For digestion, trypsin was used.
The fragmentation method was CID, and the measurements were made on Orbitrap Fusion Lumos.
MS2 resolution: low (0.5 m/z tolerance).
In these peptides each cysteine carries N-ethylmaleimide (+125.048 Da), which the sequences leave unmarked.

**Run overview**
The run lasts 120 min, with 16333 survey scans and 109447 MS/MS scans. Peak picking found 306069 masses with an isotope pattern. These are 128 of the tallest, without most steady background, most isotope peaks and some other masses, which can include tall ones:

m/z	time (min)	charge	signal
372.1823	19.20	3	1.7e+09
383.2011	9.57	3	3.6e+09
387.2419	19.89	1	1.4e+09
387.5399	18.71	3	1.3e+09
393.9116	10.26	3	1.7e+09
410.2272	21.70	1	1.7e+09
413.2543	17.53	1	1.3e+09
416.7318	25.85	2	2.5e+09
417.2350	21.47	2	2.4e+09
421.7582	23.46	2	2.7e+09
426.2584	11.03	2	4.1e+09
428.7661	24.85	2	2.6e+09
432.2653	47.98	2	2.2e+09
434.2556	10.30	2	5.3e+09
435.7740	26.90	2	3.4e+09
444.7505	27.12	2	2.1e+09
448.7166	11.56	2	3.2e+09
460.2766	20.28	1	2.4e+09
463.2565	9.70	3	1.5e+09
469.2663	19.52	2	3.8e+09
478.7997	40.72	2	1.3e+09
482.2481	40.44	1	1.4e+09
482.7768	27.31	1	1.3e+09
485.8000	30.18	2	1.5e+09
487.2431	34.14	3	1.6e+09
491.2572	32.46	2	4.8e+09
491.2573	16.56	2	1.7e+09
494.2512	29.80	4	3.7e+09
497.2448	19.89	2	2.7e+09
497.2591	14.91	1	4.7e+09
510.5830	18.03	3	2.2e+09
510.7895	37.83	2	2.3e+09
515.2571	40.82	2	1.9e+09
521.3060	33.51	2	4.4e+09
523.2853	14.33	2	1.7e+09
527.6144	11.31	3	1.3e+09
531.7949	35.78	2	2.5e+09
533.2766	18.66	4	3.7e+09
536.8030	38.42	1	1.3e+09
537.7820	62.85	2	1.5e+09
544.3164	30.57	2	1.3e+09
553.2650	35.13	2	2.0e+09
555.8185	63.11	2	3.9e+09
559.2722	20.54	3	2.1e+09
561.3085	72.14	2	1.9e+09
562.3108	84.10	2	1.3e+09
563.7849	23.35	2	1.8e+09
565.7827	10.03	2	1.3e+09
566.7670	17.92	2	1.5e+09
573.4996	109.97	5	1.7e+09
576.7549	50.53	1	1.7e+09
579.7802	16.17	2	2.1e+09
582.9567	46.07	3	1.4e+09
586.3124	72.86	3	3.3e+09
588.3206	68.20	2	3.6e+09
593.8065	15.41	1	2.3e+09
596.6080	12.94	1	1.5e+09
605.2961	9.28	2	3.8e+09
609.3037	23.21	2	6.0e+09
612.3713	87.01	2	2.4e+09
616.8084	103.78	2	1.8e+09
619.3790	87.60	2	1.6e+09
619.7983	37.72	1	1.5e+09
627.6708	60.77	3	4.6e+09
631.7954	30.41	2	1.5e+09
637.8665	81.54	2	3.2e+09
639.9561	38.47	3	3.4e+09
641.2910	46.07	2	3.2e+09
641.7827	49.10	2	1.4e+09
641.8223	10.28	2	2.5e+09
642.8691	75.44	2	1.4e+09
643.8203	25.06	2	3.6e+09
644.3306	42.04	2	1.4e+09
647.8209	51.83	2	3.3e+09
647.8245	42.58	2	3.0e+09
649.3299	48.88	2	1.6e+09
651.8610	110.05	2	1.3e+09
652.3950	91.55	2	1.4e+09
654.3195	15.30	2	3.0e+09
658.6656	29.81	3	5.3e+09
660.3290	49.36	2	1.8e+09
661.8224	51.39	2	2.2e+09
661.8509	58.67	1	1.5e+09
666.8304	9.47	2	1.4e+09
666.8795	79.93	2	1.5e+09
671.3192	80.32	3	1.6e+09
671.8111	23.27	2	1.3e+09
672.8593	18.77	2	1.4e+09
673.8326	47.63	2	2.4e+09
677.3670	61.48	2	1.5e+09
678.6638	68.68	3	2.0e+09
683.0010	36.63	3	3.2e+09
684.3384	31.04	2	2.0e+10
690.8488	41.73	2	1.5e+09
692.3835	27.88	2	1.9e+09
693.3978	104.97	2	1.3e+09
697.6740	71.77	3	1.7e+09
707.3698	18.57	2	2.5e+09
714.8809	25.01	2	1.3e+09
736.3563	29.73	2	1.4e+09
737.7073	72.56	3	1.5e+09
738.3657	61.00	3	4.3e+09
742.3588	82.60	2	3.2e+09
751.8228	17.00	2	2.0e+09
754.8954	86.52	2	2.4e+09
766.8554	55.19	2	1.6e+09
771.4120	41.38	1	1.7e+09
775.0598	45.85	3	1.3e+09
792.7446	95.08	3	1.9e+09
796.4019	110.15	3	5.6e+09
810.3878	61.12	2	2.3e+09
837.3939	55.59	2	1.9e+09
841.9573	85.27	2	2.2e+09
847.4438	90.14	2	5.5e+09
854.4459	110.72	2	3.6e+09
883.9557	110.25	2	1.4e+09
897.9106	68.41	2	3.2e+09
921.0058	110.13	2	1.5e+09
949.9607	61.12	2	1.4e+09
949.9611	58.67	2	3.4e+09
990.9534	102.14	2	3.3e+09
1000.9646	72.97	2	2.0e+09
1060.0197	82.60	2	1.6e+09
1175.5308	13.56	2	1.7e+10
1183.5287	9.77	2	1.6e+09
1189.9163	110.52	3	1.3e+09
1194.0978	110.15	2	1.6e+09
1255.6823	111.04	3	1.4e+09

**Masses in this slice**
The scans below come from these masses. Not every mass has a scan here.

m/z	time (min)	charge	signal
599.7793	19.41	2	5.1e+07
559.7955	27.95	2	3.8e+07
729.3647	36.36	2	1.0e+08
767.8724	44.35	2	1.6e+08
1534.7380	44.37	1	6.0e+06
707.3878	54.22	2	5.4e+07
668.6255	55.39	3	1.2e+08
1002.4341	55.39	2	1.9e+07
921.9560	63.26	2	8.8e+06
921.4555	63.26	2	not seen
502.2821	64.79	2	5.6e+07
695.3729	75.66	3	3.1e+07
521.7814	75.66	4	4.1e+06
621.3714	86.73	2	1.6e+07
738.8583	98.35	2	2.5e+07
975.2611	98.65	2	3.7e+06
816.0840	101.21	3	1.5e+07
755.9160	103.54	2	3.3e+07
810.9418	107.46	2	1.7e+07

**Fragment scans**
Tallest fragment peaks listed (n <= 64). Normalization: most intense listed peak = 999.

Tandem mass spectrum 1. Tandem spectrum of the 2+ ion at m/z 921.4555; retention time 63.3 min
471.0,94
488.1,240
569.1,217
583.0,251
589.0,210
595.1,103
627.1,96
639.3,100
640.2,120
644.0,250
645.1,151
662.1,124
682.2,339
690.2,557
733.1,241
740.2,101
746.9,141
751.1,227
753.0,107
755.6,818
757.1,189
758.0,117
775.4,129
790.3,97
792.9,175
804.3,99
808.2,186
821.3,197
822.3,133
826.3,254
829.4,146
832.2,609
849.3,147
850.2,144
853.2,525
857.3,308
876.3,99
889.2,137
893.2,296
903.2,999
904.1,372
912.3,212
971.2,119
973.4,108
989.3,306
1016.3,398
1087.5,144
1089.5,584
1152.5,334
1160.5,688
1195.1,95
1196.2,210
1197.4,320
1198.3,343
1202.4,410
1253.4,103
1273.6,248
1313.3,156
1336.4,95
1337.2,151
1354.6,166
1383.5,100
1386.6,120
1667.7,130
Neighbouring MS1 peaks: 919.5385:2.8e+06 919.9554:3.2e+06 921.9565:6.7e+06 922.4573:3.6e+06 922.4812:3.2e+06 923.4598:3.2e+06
Matched peaks: 488.1 = y4, 690.2 = y6 +TT, 853.2 = y7 +Y, 1016.3 = y8 +Y, 1202.4 = y10 +DA, 1386.6 = y12 +LA, 569.1 = b6, 640.2 = b7 +A, 826.3 = b9 +DA, 989.3 = b10 +Y, 1152.5 = b11 +Y, 1253.4 = b12 +T, 1354.6 = b13 +T, 1667.7 = b16 +NQA, 471.0 = y4-NH3, 808.2 = b9-H2O, 1336.4 = b13-H2O, 912.3 = precursor-H2O^2+
Proposed sequence: AAELALADAYYTTNQAR
Confidence: 0.99
Next best: -

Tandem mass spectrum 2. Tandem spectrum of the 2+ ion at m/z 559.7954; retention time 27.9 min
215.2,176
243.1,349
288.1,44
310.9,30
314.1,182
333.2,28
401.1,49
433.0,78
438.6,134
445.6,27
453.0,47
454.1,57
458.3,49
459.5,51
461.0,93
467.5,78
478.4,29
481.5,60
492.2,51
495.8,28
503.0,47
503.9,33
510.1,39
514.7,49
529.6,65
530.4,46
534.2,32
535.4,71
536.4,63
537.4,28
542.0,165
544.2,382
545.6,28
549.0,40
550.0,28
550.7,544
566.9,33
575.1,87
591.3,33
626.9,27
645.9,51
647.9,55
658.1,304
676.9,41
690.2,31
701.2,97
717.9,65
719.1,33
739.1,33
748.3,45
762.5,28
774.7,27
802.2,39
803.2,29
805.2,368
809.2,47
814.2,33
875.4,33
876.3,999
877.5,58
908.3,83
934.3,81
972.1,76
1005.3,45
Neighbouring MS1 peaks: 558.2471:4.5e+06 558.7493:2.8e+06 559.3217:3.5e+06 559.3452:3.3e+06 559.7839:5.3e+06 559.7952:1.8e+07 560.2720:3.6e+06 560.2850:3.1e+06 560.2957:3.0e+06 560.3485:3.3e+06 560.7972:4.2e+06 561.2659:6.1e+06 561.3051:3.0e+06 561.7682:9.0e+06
Matched peaks: 333.2 = y3 +SVK, 544.2 = y6 +PGG, 658.1 = y7 +N, 805.2 = y8 +F, 876.3 = y9 +A, 438.6 = y9^2+, 1005.3 = y10 +E, 243.1 = b2 +LE, 314.1 = b3 +A, 461.0 = b4 +F, 575.1 = b5 +N, 433.0 = a4, 701.2 = a7, 215.2 = a2 or y5-H2O^2+, 550.7 = precursor-H2O^2+, 877.5 = y9 isotope
Proposed sequence: LEAFNPGGSVK
Confidence: 0.99
Next best: -

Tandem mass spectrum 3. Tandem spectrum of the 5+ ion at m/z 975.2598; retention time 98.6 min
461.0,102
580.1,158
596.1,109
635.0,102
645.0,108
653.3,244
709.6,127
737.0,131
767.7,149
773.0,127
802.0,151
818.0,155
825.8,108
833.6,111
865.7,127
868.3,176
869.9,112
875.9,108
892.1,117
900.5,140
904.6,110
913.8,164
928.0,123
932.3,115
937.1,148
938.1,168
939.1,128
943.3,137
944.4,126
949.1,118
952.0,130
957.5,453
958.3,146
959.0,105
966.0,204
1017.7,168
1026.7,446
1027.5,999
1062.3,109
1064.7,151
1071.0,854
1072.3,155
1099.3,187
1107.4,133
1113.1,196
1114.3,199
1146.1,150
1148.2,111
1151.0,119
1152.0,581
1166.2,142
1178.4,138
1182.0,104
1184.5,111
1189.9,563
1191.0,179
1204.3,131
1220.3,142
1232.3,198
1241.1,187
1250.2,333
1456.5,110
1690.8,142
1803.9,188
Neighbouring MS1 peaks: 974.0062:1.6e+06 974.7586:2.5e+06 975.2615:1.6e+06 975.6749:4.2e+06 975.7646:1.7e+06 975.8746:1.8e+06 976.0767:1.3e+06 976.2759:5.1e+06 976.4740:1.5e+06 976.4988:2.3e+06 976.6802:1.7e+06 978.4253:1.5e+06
Matched peaks: no assignments
Proposed sequence: unidentified

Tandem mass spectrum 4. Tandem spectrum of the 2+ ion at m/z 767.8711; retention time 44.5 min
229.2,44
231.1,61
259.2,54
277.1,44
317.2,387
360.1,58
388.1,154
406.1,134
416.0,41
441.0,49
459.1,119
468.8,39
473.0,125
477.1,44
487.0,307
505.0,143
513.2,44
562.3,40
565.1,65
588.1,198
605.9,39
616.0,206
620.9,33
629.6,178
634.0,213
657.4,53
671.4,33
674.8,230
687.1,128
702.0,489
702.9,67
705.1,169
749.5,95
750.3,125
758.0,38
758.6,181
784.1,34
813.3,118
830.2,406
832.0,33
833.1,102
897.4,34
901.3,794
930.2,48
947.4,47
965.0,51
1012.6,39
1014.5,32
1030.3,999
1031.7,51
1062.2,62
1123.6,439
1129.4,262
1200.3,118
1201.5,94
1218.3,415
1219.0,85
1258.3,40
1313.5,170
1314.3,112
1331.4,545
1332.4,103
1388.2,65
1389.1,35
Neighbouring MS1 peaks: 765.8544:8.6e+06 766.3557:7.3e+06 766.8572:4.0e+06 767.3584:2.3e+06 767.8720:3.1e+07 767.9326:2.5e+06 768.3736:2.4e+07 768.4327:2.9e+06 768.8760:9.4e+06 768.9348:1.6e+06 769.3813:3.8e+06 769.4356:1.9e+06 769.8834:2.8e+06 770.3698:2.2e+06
Matched peaks: 317.2 = y3 +IGK, 416.0 = y4 +V, 473.0 = y5 +G, 588.1 = y6 +D, 702.0 = y7 +N, 830.2 = y8 +Q, 901.3 = y9 +A, 1030.3 = y10 +E, 1129.4 = y11 +V, 565.1 = y11^2+, 1258.3 = y12 +E, 629.6 = y12^2+, 277.1 = b2 +EF, 406.1 = b3 +E, 505.0 = b4 +V, 634.0 = b5 +E, 705.1 = b6 +A, 833.1 = b7 +Q, 947.4 = b8 +N, 1062.2 = b9 +D, 1218.3 = b11 +GV, 1331.4 = b12 +I, 813.3 = y8-NH3, 487.0 = b4-H2O, 616.0 = b5-H2O, 687.1 = b6-H2O, 930.2 = b8-NH3, 1200.3 = b11-H2O, 1313.5 = b12-H2O, 477.1 = a4, 605.9 = a5, 758.6 = precursor-H2O^2+, 702.9 = y7 isotope, 1201.5 = b11-H2O isotope, 1332.4 = b12 isotope
Proposed sequence: EFEVEAQNDGVIGK
Confidence: 0.99
Next best: -

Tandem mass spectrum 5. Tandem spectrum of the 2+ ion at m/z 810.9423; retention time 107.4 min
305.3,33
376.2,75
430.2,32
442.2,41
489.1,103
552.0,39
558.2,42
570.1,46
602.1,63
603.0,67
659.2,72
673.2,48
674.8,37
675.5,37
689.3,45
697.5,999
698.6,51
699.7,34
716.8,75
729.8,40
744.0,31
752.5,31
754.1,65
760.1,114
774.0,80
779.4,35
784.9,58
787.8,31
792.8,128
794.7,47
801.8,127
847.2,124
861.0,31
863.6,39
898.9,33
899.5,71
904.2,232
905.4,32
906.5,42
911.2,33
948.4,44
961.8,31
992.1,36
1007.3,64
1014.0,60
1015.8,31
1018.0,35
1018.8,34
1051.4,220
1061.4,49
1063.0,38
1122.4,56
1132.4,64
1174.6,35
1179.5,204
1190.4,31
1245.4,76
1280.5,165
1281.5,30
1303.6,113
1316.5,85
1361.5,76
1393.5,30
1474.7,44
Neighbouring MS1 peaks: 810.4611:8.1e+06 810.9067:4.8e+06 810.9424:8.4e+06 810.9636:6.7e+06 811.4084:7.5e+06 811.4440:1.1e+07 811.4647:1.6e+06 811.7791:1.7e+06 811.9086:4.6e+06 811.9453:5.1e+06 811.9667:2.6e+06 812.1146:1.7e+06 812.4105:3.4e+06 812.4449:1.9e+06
Matched peaks: 430.2 = y4, 558.2 = y5 +Q, 659.2 = y6 +T, 904.2 = y8 +NM, 1051.4 = y9 +F, 1122.4 = y10 +A, 1179.5 = y11 +G, 1280.5 = y12 +T, 697.5 = y13^2+ +L, 442.2 = b4, 570.1 = b6 +GA, 1361.5 = b13, 1474.7 = b14 +L, 1245.4 = b12-NH3, 689.3 = a7, 801.8 = precursor-H2O^2+, 905.4 = y8 isotope, 1281.5 = y12 isotope
Proposed sequence: INLTGAFNMTQAVLK
Confidence: 0.99
Next best: -

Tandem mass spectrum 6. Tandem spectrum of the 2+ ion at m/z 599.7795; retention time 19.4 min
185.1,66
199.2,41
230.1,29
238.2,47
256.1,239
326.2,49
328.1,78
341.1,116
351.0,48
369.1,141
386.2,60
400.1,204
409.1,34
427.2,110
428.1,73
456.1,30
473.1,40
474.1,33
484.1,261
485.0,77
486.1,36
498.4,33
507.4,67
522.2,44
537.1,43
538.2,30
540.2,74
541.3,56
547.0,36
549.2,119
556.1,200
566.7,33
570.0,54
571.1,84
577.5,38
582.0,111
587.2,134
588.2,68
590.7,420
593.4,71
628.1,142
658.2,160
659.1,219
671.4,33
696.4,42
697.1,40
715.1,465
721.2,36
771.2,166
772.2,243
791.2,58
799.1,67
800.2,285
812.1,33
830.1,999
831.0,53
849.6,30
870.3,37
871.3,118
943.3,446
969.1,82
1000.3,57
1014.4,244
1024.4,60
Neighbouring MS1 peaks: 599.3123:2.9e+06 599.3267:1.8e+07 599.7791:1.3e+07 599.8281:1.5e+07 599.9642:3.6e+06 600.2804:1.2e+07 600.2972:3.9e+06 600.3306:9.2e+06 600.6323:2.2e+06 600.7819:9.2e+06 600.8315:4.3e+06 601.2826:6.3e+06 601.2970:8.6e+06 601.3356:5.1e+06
Matched peaks: 400.1 = y3 +PQR, 628.1 = y4 +C, 715.1 = y5 +S, 830.1 = y6 +D, 943.3 = y7 +L, 1014.4 = y8 +A, 556.1 = y9^2+ +P, 256.1 = b3 +SPA, 369.1 = b4 +L, 484.1 = b5 +D, 571.1 = b6 +S, 799.1 = b7 +C, 1024.4 = b9 +PQ, 697.1 = y5-H2O, 812.1 = y6-H2O, 351.0 = b4-H2O, 341.1 = a4, 456.1 = a5, 771.2 = a7, 590.7 = precursor-H2O^2+, 485.0 = b5 isotope, 831.0 = y6 isotope
Proposed sequence: SPALDSCPQR
Confidence: 0.99
Next best: -

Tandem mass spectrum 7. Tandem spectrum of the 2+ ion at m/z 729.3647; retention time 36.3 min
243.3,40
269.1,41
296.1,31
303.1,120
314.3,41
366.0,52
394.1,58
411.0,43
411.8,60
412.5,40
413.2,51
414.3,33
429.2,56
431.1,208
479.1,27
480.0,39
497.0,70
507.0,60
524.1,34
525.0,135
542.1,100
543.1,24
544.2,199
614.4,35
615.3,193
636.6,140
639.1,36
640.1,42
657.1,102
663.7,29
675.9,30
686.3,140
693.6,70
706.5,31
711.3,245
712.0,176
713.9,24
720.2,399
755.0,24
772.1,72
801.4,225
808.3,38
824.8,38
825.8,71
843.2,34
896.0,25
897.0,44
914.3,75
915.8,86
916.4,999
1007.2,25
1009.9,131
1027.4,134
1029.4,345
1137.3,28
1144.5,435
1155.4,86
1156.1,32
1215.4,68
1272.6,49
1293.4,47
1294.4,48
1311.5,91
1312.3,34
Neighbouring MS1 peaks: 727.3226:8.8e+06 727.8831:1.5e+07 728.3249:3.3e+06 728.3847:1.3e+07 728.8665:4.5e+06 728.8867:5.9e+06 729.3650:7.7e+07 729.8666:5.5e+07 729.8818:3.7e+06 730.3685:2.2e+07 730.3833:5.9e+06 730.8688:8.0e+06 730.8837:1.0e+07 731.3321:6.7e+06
Matched peaks: 303.1 = y3 +GVK, 431.1 = y4 +Q, 544.2 = y5 +I, 615.3 = y6 +A, 686.3 = y7 +A, 801.4 = y8 +D, 916.4 = y9 +D, 1029.4 = y10 +I, 1144.5 = y11 +D, 1272.6 = y13 +GA, 636.6 = y13^2+, 429.2 = b5, 542.1 = b6 +I, 657.1 = b7 +D, 772.1 = b8 +D, 843.2 = b9 +A, 914.3 = b10 +A, 1027.4 = b11 +I, 1155.4 = b12 +Q, 1311.5 = b14 +GV, 413.2 = y4-H2O, 296.1 = b4-H2O, 411.0 = b5-H2O, 524.1 = b6-H2O, 525.0 = b6-NH3, 639.1 = b7-H2O, 640.1 = b7-NH3, 1137.3 = b12-H2O, 1293.4 = b14-H2O, 1294.4 = b14-NH3, 720.2 = precursor-H2O^2+, 543.1 = b6 isotope
Proposed sequence: ANGADIDDAAIQGVK
Confidence: 0.99
Next best: -

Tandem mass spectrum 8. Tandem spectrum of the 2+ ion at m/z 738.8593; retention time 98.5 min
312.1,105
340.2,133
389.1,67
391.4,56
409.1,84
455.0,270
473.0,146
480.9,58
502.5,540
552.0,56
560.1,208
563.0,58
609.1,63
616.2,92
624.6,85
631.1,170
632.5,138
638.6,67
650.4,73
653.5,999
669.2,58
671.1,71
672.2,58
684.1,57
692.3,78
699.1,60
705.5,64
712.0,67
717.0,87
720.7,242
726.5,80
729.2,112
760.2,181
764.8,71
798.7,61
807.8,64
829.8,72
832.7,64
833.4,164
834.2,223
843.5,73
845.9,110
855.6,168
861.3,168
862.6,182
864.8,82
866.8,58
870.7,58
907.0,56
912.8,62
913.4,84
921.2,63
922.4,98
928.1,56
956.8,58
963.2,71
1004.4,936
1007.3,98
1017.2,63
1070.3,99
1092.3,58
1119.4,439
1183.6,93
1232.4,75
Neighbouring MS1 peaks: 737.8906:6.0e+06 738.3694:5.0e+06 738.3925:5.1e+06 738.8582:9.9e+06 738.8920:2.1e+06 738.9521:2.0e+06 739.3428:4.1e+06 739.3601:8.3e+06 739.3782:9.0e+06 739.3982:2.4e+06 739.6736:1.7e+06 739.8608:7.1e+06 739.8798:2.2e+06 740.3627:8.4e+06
Matched peaks: 389.1 = y3 +IEK, 631.1 = y5 +EI, 760.2 = y6 +E, 1004.4 = y8 +PF, 502.5 = y8^2+, 1119.4 = y9 +D, 560.1 = y9^2+, 1232.4 = y10 +I, 473.0 = b4, 455.0 = b4-H2O, 552.0 = b5-H2O, 699.1 = b6-H2O, 1070.3 = b9-H2O
Proposed sequence: EDIDPFEEIIEK
Confidence: 0.99
Next best: -

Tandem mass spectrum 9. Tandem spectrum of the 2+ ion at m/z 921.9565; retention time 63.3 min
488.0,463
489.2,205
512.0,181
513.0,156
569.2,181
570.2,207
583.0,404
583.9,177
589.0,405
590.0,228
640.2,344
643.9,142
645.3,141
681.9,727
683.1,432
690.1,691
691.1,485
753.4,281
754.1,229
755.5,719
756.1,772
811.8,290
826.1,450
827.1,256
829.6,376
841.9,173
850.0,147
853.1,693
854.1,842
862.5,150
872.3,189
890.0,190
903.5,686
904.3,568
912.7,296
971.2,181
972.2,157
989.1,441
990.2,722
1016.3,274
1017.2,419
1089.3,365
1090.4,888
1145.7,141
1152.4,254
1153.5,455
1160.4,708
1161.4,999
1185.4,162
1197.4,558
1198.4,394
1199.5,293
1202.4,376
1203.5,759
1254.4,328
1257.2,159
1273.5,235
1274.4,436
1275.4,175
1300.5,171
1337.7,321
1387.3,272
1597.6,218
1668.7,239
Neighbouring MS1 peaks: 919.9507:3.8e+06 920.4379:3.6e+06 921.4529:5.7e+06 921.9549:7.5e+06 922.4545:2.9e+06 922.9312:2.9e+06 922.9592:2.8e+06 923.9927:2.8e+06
Matched peaks: 488.0 = y4, 589.0 = y5 +T, 690.1 = y6 +T, 853.1 = y7 +Y, 1016.3 = y8 +Y, 1202.4 = y10 +DA, 1273.5 = y11 +A, 569.2 = b6, 640.2 = b7 +A, 826.1 = b9 +DA, 989.1 = b10 +Y, 1152.4 = b11 +Y, 971.2 = b10-H2O, 827.1 = b9 isotope
Proposed sequence: AAELALADAYYTTNQAR via the M+1 peak
Confidence: 0.95
Next best: -

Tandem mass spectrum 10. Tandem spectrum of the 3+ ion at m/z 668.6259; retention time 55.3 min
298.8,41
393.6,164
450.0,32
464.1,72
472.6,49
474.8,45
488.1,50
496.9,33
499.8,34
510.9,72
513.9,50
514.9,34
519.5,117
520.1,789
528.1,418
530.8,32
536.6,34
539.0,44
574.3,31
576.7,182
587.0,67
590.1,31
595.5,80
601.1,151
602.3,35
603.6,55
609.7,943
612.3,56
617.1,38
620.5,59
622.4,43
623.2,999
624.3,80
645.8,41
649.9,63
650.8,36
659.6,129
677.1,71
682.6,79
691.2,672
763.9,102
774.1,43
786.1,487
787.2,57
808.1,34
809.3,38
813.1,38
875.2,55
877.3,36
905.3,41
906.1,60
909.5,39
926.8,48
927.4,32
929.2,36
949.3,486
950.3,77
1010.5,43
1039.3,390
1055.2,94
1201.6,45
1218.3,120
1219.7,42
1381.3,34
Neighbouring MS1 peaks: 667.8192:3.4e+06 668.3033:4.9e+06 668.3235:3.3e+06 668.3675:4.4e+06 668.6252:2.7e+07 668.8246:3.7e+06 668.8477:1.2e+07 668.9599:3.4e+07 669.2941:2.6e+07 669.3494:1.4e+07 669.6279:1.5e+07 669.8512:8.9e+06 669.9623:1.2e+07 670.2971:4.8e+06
Matched peaks: 623.2 = y5, 786.1 = y6 +Y, 393.6 = y6^2+, 949.3 = y7 +Y, 539.0 = y8^2+ +Q, 617.1 = b5, 763.9 = b6 +F, 464.1 = b7^2+ +Y, 1055.2 = b8 +Q, 528.1 = b8^2+, 1218.3 = b9 +Y, 609.7 = b9^2+, 1381.3 = b10 +Y, 691.2 = b10^2+, 929.2 = b14^2+, 519.5 = b8-NH3^2+ or b8-H2O^2+, 624.3 = y5 isotope, 787.2 = y6 isotope, 950.3 = y7 isotope
Proposed sequence: GQYHMFYQYYPYESK
Confidence: 0.99
Next best: -

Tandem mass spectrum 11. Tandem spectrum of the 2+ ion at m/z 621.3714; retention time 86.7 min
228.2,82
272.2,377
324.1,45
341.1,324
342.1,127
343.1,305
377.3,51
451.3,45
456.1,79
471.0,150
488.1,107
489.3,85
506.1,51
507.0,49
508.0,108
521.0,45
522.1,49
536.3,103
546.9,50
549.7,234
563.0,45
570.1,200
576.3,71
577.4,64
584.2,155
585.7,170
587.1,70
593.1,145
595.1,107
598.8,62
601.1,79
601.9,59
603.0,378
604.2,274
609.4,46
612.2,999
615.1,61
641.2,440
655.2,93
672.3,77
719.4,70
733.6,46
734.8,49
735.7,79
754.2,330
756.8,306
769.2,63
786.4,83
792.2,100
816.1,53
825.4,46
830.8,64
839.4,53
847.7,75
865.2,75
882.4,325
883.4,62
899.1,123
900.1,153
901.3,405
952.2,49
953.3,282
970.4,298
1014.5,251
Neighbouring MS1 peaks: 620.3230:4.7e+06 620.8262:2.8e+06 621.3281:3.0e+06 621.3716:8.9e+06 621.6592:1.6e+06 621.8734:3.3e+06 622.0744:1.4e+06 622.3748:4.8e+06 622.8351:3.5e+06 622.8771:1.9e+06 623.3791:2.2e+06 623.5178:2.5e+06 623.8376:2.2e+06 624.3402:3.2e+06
Matched peaks: 272.2 = y2 +PR, 343.1 = y3 +A, 456.1 = y4 +L, 570.1 = y5 +N, 641.2 = y6 +A, 754.2 = y7 +I, 901.3 = y8 +F, 451.3 = y8^2+, 1014.5 = y9 +L, 508.0 = y9^2+, 228.2 = b2 +QV, 341.1 = b3 +L, 488.1 = b4 +F, 601.1 = b5 +I, 672.3 = b6 +A, 786.4 = b7 +N, 899.1 = b8 +L, 970.4 = b9 +A, 324.1 = b3-NH3, 471.0 = b4-NH3, 584.2 = b5-NH3, 655.2 = b6-NH3, 769.2 = b7-NH3, 882.4 = b8-NH3, 953.3 = b9-NH3, 612.2 = precursor-H2O^2+
Proposed sequence: QVLFIANLAPR
Confidence: 0.99
Next best: -

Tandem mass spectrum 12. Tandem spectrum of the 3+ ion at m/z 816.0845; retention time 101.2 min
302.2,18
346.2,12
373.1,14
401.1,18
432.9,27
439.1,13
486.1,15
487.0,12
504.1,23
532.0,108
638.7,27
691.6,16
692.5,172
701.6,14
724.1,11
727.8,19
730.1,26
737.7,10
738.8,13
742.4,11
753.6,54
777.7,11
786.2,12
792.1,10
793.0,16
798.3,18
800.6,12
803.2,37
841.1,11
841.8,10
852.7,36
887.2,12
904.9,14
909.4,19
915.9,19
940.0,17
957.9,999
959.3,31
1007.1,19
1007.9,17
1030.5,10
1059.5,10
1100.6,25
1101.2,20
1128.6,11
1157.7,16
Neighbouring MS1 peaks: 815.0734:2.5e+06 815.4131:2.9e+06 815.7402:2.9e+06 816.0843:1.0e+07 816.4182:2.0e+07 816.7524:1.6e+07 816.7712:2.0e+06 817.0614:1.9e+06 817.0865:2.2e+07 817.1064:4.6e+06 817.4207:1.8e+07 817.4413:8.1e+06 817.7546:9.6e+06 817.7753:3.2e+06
Matched peaks: 753.6 = y13^2+, 852.7 = y15^2+ +VV, 957.9 = y17^2+ +PL, 1100.6 = y20^2+ +ADV, 432.9 = b4, 532.0 = b5 +V, 504.1 = a5
Proposed sequence: MDADVPLVVPEVNPEDALNRPR
Confidence: 0.90
Next best: -

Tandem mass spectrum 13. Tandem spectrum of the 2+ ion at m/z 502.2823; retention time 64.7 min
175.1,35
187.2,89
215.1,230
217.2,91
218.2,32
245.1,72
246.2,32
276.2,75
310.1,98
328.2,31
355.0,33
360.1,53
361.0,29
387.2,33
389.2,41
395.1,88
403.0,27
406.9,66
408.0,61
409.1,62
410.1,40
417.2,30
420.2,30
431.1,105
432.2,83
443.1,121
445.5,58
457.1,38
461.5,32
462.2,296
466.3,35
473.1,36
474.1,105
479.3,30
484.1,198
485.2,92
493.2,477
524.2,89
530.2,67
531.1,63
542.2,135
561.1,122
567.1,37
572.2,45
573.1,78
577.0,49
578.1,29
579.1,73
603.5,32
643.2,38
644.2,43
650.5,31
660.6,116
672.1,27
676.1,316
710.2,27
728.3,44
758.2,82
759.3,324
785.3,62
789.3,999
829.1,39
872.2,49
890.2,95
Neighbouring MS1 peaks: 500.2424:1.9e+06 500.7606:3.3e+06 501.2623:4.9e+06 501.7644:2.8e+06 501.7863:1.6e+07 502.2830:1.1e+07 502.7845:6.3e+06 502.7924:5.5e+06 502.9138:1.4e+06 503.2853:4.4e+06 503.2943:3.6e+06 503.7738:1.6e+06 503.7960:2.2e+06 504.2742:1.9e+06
Matched peaks: 175.1 = y1 +R, 276.2 = y2 +T, 462.2 = y3 +W, 561.1 = y4 +V, 676.1 = y5 +D, 789.3 = y6 +L, 395.1 = y6^2+, 890.2 = y7 +T, 215.1 = b2 +LT, 328.2 = b3 +L, 443.1 = b4 +D, 542.2 = b5 +V, 728.3 = b6 +W, 310.1 = b3-H2O, 524.2 = b5-H2O, 710.2 = b6-H2O, 187.2 = a2, 493.2 = precursor-H2O^2+
Proposed sequence: LTLDVWTR
Confidence: 0.99
Next best: -

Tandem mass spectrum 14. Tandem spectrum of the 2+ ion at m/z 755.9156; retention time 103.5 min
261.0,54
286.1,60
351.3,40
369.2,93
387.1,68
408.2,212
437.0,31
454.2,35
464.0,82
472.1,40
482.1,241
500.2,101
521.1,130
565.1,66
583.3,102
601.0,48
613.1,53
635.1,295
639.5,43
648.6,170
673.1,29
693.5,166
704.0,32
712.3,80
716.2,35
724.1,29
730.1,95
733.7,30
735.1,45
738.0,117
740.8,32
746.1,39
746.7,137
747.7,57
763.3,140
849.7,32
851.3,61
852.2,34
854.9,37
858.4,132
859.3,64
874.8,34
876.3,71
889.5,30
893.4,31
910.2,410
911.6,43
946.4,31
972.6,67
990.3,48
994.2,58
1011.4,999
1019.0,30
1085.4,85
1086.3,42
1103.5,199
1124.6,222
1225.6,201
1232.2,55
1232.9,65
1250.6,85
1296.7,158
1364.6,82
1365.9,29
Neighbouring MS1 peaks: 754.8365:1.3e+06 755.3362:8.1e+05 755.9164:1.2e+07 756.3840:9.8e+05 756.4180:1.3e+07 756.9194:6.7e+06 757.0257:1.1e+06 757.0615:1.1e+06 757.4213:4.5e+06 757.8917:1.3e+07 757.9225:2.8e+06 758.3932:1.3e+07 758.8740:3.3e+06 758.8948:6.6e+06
Matched peaks: 261.0 = y2 +NK, 408.2 = y3 +F, 521.1 = y4 +L, 635.1 = y5 +N, 763.3 = y6 +Q, 910.2 = y7 +F, 1011.4 = y8 +T, 1124.6 = y9 +I, 1225.6 = y10 +T, 1296.7 = y11 +A, 286.1 = b3 +TLA, 387.1 = b4 +T, 500.2 = b5 +I, 876.3 = b8 +TFQ, 1103.5 = b10 +NL, 1250.6 = b11 +F, 1364.6 = b12 +N, 893.4 = y7-NH3, 369.2 = b4-H2O, 482.1 = b5-H2O, 583.3 = b6-H2O, 858.4 = b8-H2O, 972.6 = b9-H2O, 746.7 = precursor-H2O^2+
Proposed sequence: TLATITFQNLFNK
Confidence: 0.99
Next best: -

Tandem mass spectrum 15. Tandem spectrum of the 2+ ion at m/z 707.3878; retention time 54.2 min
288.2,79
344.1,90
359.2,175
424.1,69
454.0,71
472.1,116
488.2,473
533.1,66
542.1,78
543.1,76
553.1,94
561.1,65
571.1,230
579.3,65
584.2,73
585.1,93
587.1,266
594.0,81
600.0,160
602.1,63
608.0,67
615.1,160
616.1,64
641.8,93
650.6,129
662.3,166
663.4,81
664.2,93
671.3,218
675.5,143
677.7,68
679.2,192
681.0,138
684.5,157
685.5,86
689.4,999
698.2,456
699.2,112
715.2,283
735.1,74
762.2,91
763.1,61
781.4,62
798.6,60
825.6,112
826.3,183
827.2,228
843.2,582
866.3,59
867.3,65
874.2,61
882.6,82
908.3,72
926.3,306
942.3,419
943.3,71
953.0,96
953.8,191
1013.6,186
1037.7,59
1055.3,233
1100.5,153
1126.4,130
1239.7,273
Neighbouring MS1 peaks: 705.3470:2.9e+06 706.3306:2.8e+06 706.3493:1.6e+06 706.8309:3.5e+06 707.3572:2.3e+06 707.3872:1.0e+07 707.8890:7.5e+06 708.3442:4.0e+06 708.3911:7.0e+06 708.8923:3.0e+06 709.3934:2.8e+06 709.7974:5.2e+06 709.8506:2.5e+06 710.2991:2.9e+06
Matched peaks: 288.2 = y2 +LR, 359.2 = y3 +A, 488.2 = y4 +E, 587.1 = y5 +V, 715.2 = y6 +Q, 843.2 = y7 +Q, 942.3 = y8 +V, 1013.6 = y9 +A, 1100.5 = y10 +S, 615.1 = y11^2+ +E, 650.6 = y12^2+ +A, 472.1 = b5, 571.1 = b6 +V, 827.2 = b8 +QQ, 926.3 = b9 +V, 1055.3 = b10 +E, 1126.4 = b11 +A, 826.3 = y7-NH3, 454.0 = b5-H2O, 553.1 = b6-H2O, 908.3 = b9-H2O, 698.2 = precursor-H2O^2+, 943.3 = y8 isotope
Proposed sequence: IAESAVQQVEALR
Confidence: 0.99
Next best: -

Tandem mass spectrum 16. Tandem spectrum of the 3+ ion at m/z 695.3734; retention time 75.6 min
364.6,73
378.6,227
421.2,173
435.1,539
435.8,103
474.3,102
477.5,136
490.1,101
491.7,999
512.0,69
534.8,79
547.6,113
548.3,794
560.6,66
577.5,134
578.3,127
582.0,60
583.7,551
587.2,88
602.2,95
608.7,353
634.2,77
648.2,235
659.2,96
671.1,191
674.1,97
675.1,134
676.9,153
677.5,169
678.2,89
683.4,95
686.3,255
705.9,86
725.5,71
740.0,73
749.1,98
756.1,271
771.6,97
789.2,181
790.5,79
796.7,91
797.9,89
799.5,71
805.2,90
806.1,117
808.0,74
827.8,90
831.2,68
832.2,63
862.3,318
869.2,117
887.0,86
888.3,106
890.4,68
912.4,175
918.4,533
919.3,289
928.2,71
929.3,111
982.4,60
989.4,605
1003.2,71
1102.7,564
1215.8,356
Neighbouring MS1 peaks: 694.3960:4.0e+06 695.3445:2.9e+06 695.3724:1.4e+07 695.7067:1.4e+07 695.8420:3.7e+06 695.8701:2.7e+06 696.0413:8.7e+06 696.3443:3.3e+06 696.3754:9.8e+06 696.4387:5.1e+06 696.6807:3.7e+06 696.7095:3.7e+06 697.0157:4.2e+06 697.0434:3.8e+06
Matched peaks: 474.3 = y4, 587.2 = y5 +I, 674.1 = y6 +S, 789.2 = y7 +D, 918.4 = y8 +E, 989.4 = y9 +A, 1102.7 = y10 +L, 1215.8 = y11 +I, 608.7 = y11^2+, 490.1 = b4, 756.1 = b6 +EH, 378.6 = b6^2+, 869.2 = b7 +I, 435.1 = b7^2+, 982.4 = b8 +I, 491.7 = b8^2+, 548.3 = b9^2+ +L, 583.7 = b10^2+ +A, 648.2 = b11^2+ +E, 705.9 = b12^2+ +D, 806.1 = b14^2+ +SI, 862.3 = b15^2+ +L, 602.2 = b5-NH3, 796.7 = b14-H2O^2+, 919.3 = y8 isotope
Proposed sequence: SMRDEHIILAEDSILLTK
Confidence: 0.99
Next best: -

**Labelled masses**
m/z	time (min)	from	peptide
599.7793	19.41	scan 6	SPALDSCPQR
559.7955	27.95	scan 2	LEAFNPGGSVK
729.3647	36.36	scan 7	ANGADIDDAAIQGVK
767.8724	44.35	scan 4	EFEVEAQNDGVIGK
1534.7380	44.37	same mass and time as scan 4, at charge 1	EFEVEAQNDGVIGK
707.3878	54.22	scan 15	IAESAVQQVEALR
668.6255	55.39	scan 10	GQYHMFYQYYPYESK
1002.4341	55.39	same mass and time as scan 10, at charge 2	GQYHMFYQYYPYESK
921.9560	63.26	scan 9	AAELALADAYYTTNQAR via the M+1 peak
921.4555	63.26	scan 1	AAELALADAYYTTNQAR
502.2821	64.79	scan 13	LTLDVWTR
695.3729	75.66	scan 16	SMRDEHIILAEDSILLTK
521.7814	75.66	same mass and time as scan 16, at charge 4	SMRDEHIILAEDSILLTK
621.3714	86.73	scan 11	QVLFIANLAPR
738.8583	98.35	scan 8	EDIDPFEEIIEK
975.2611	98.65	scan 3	unknown
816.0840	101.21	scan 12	MDADVPLVVPEVNPEDALNRPR
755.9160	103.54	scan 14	TLATITFQNLFNK
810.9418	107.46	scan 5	INLTGAFNMTQAVLK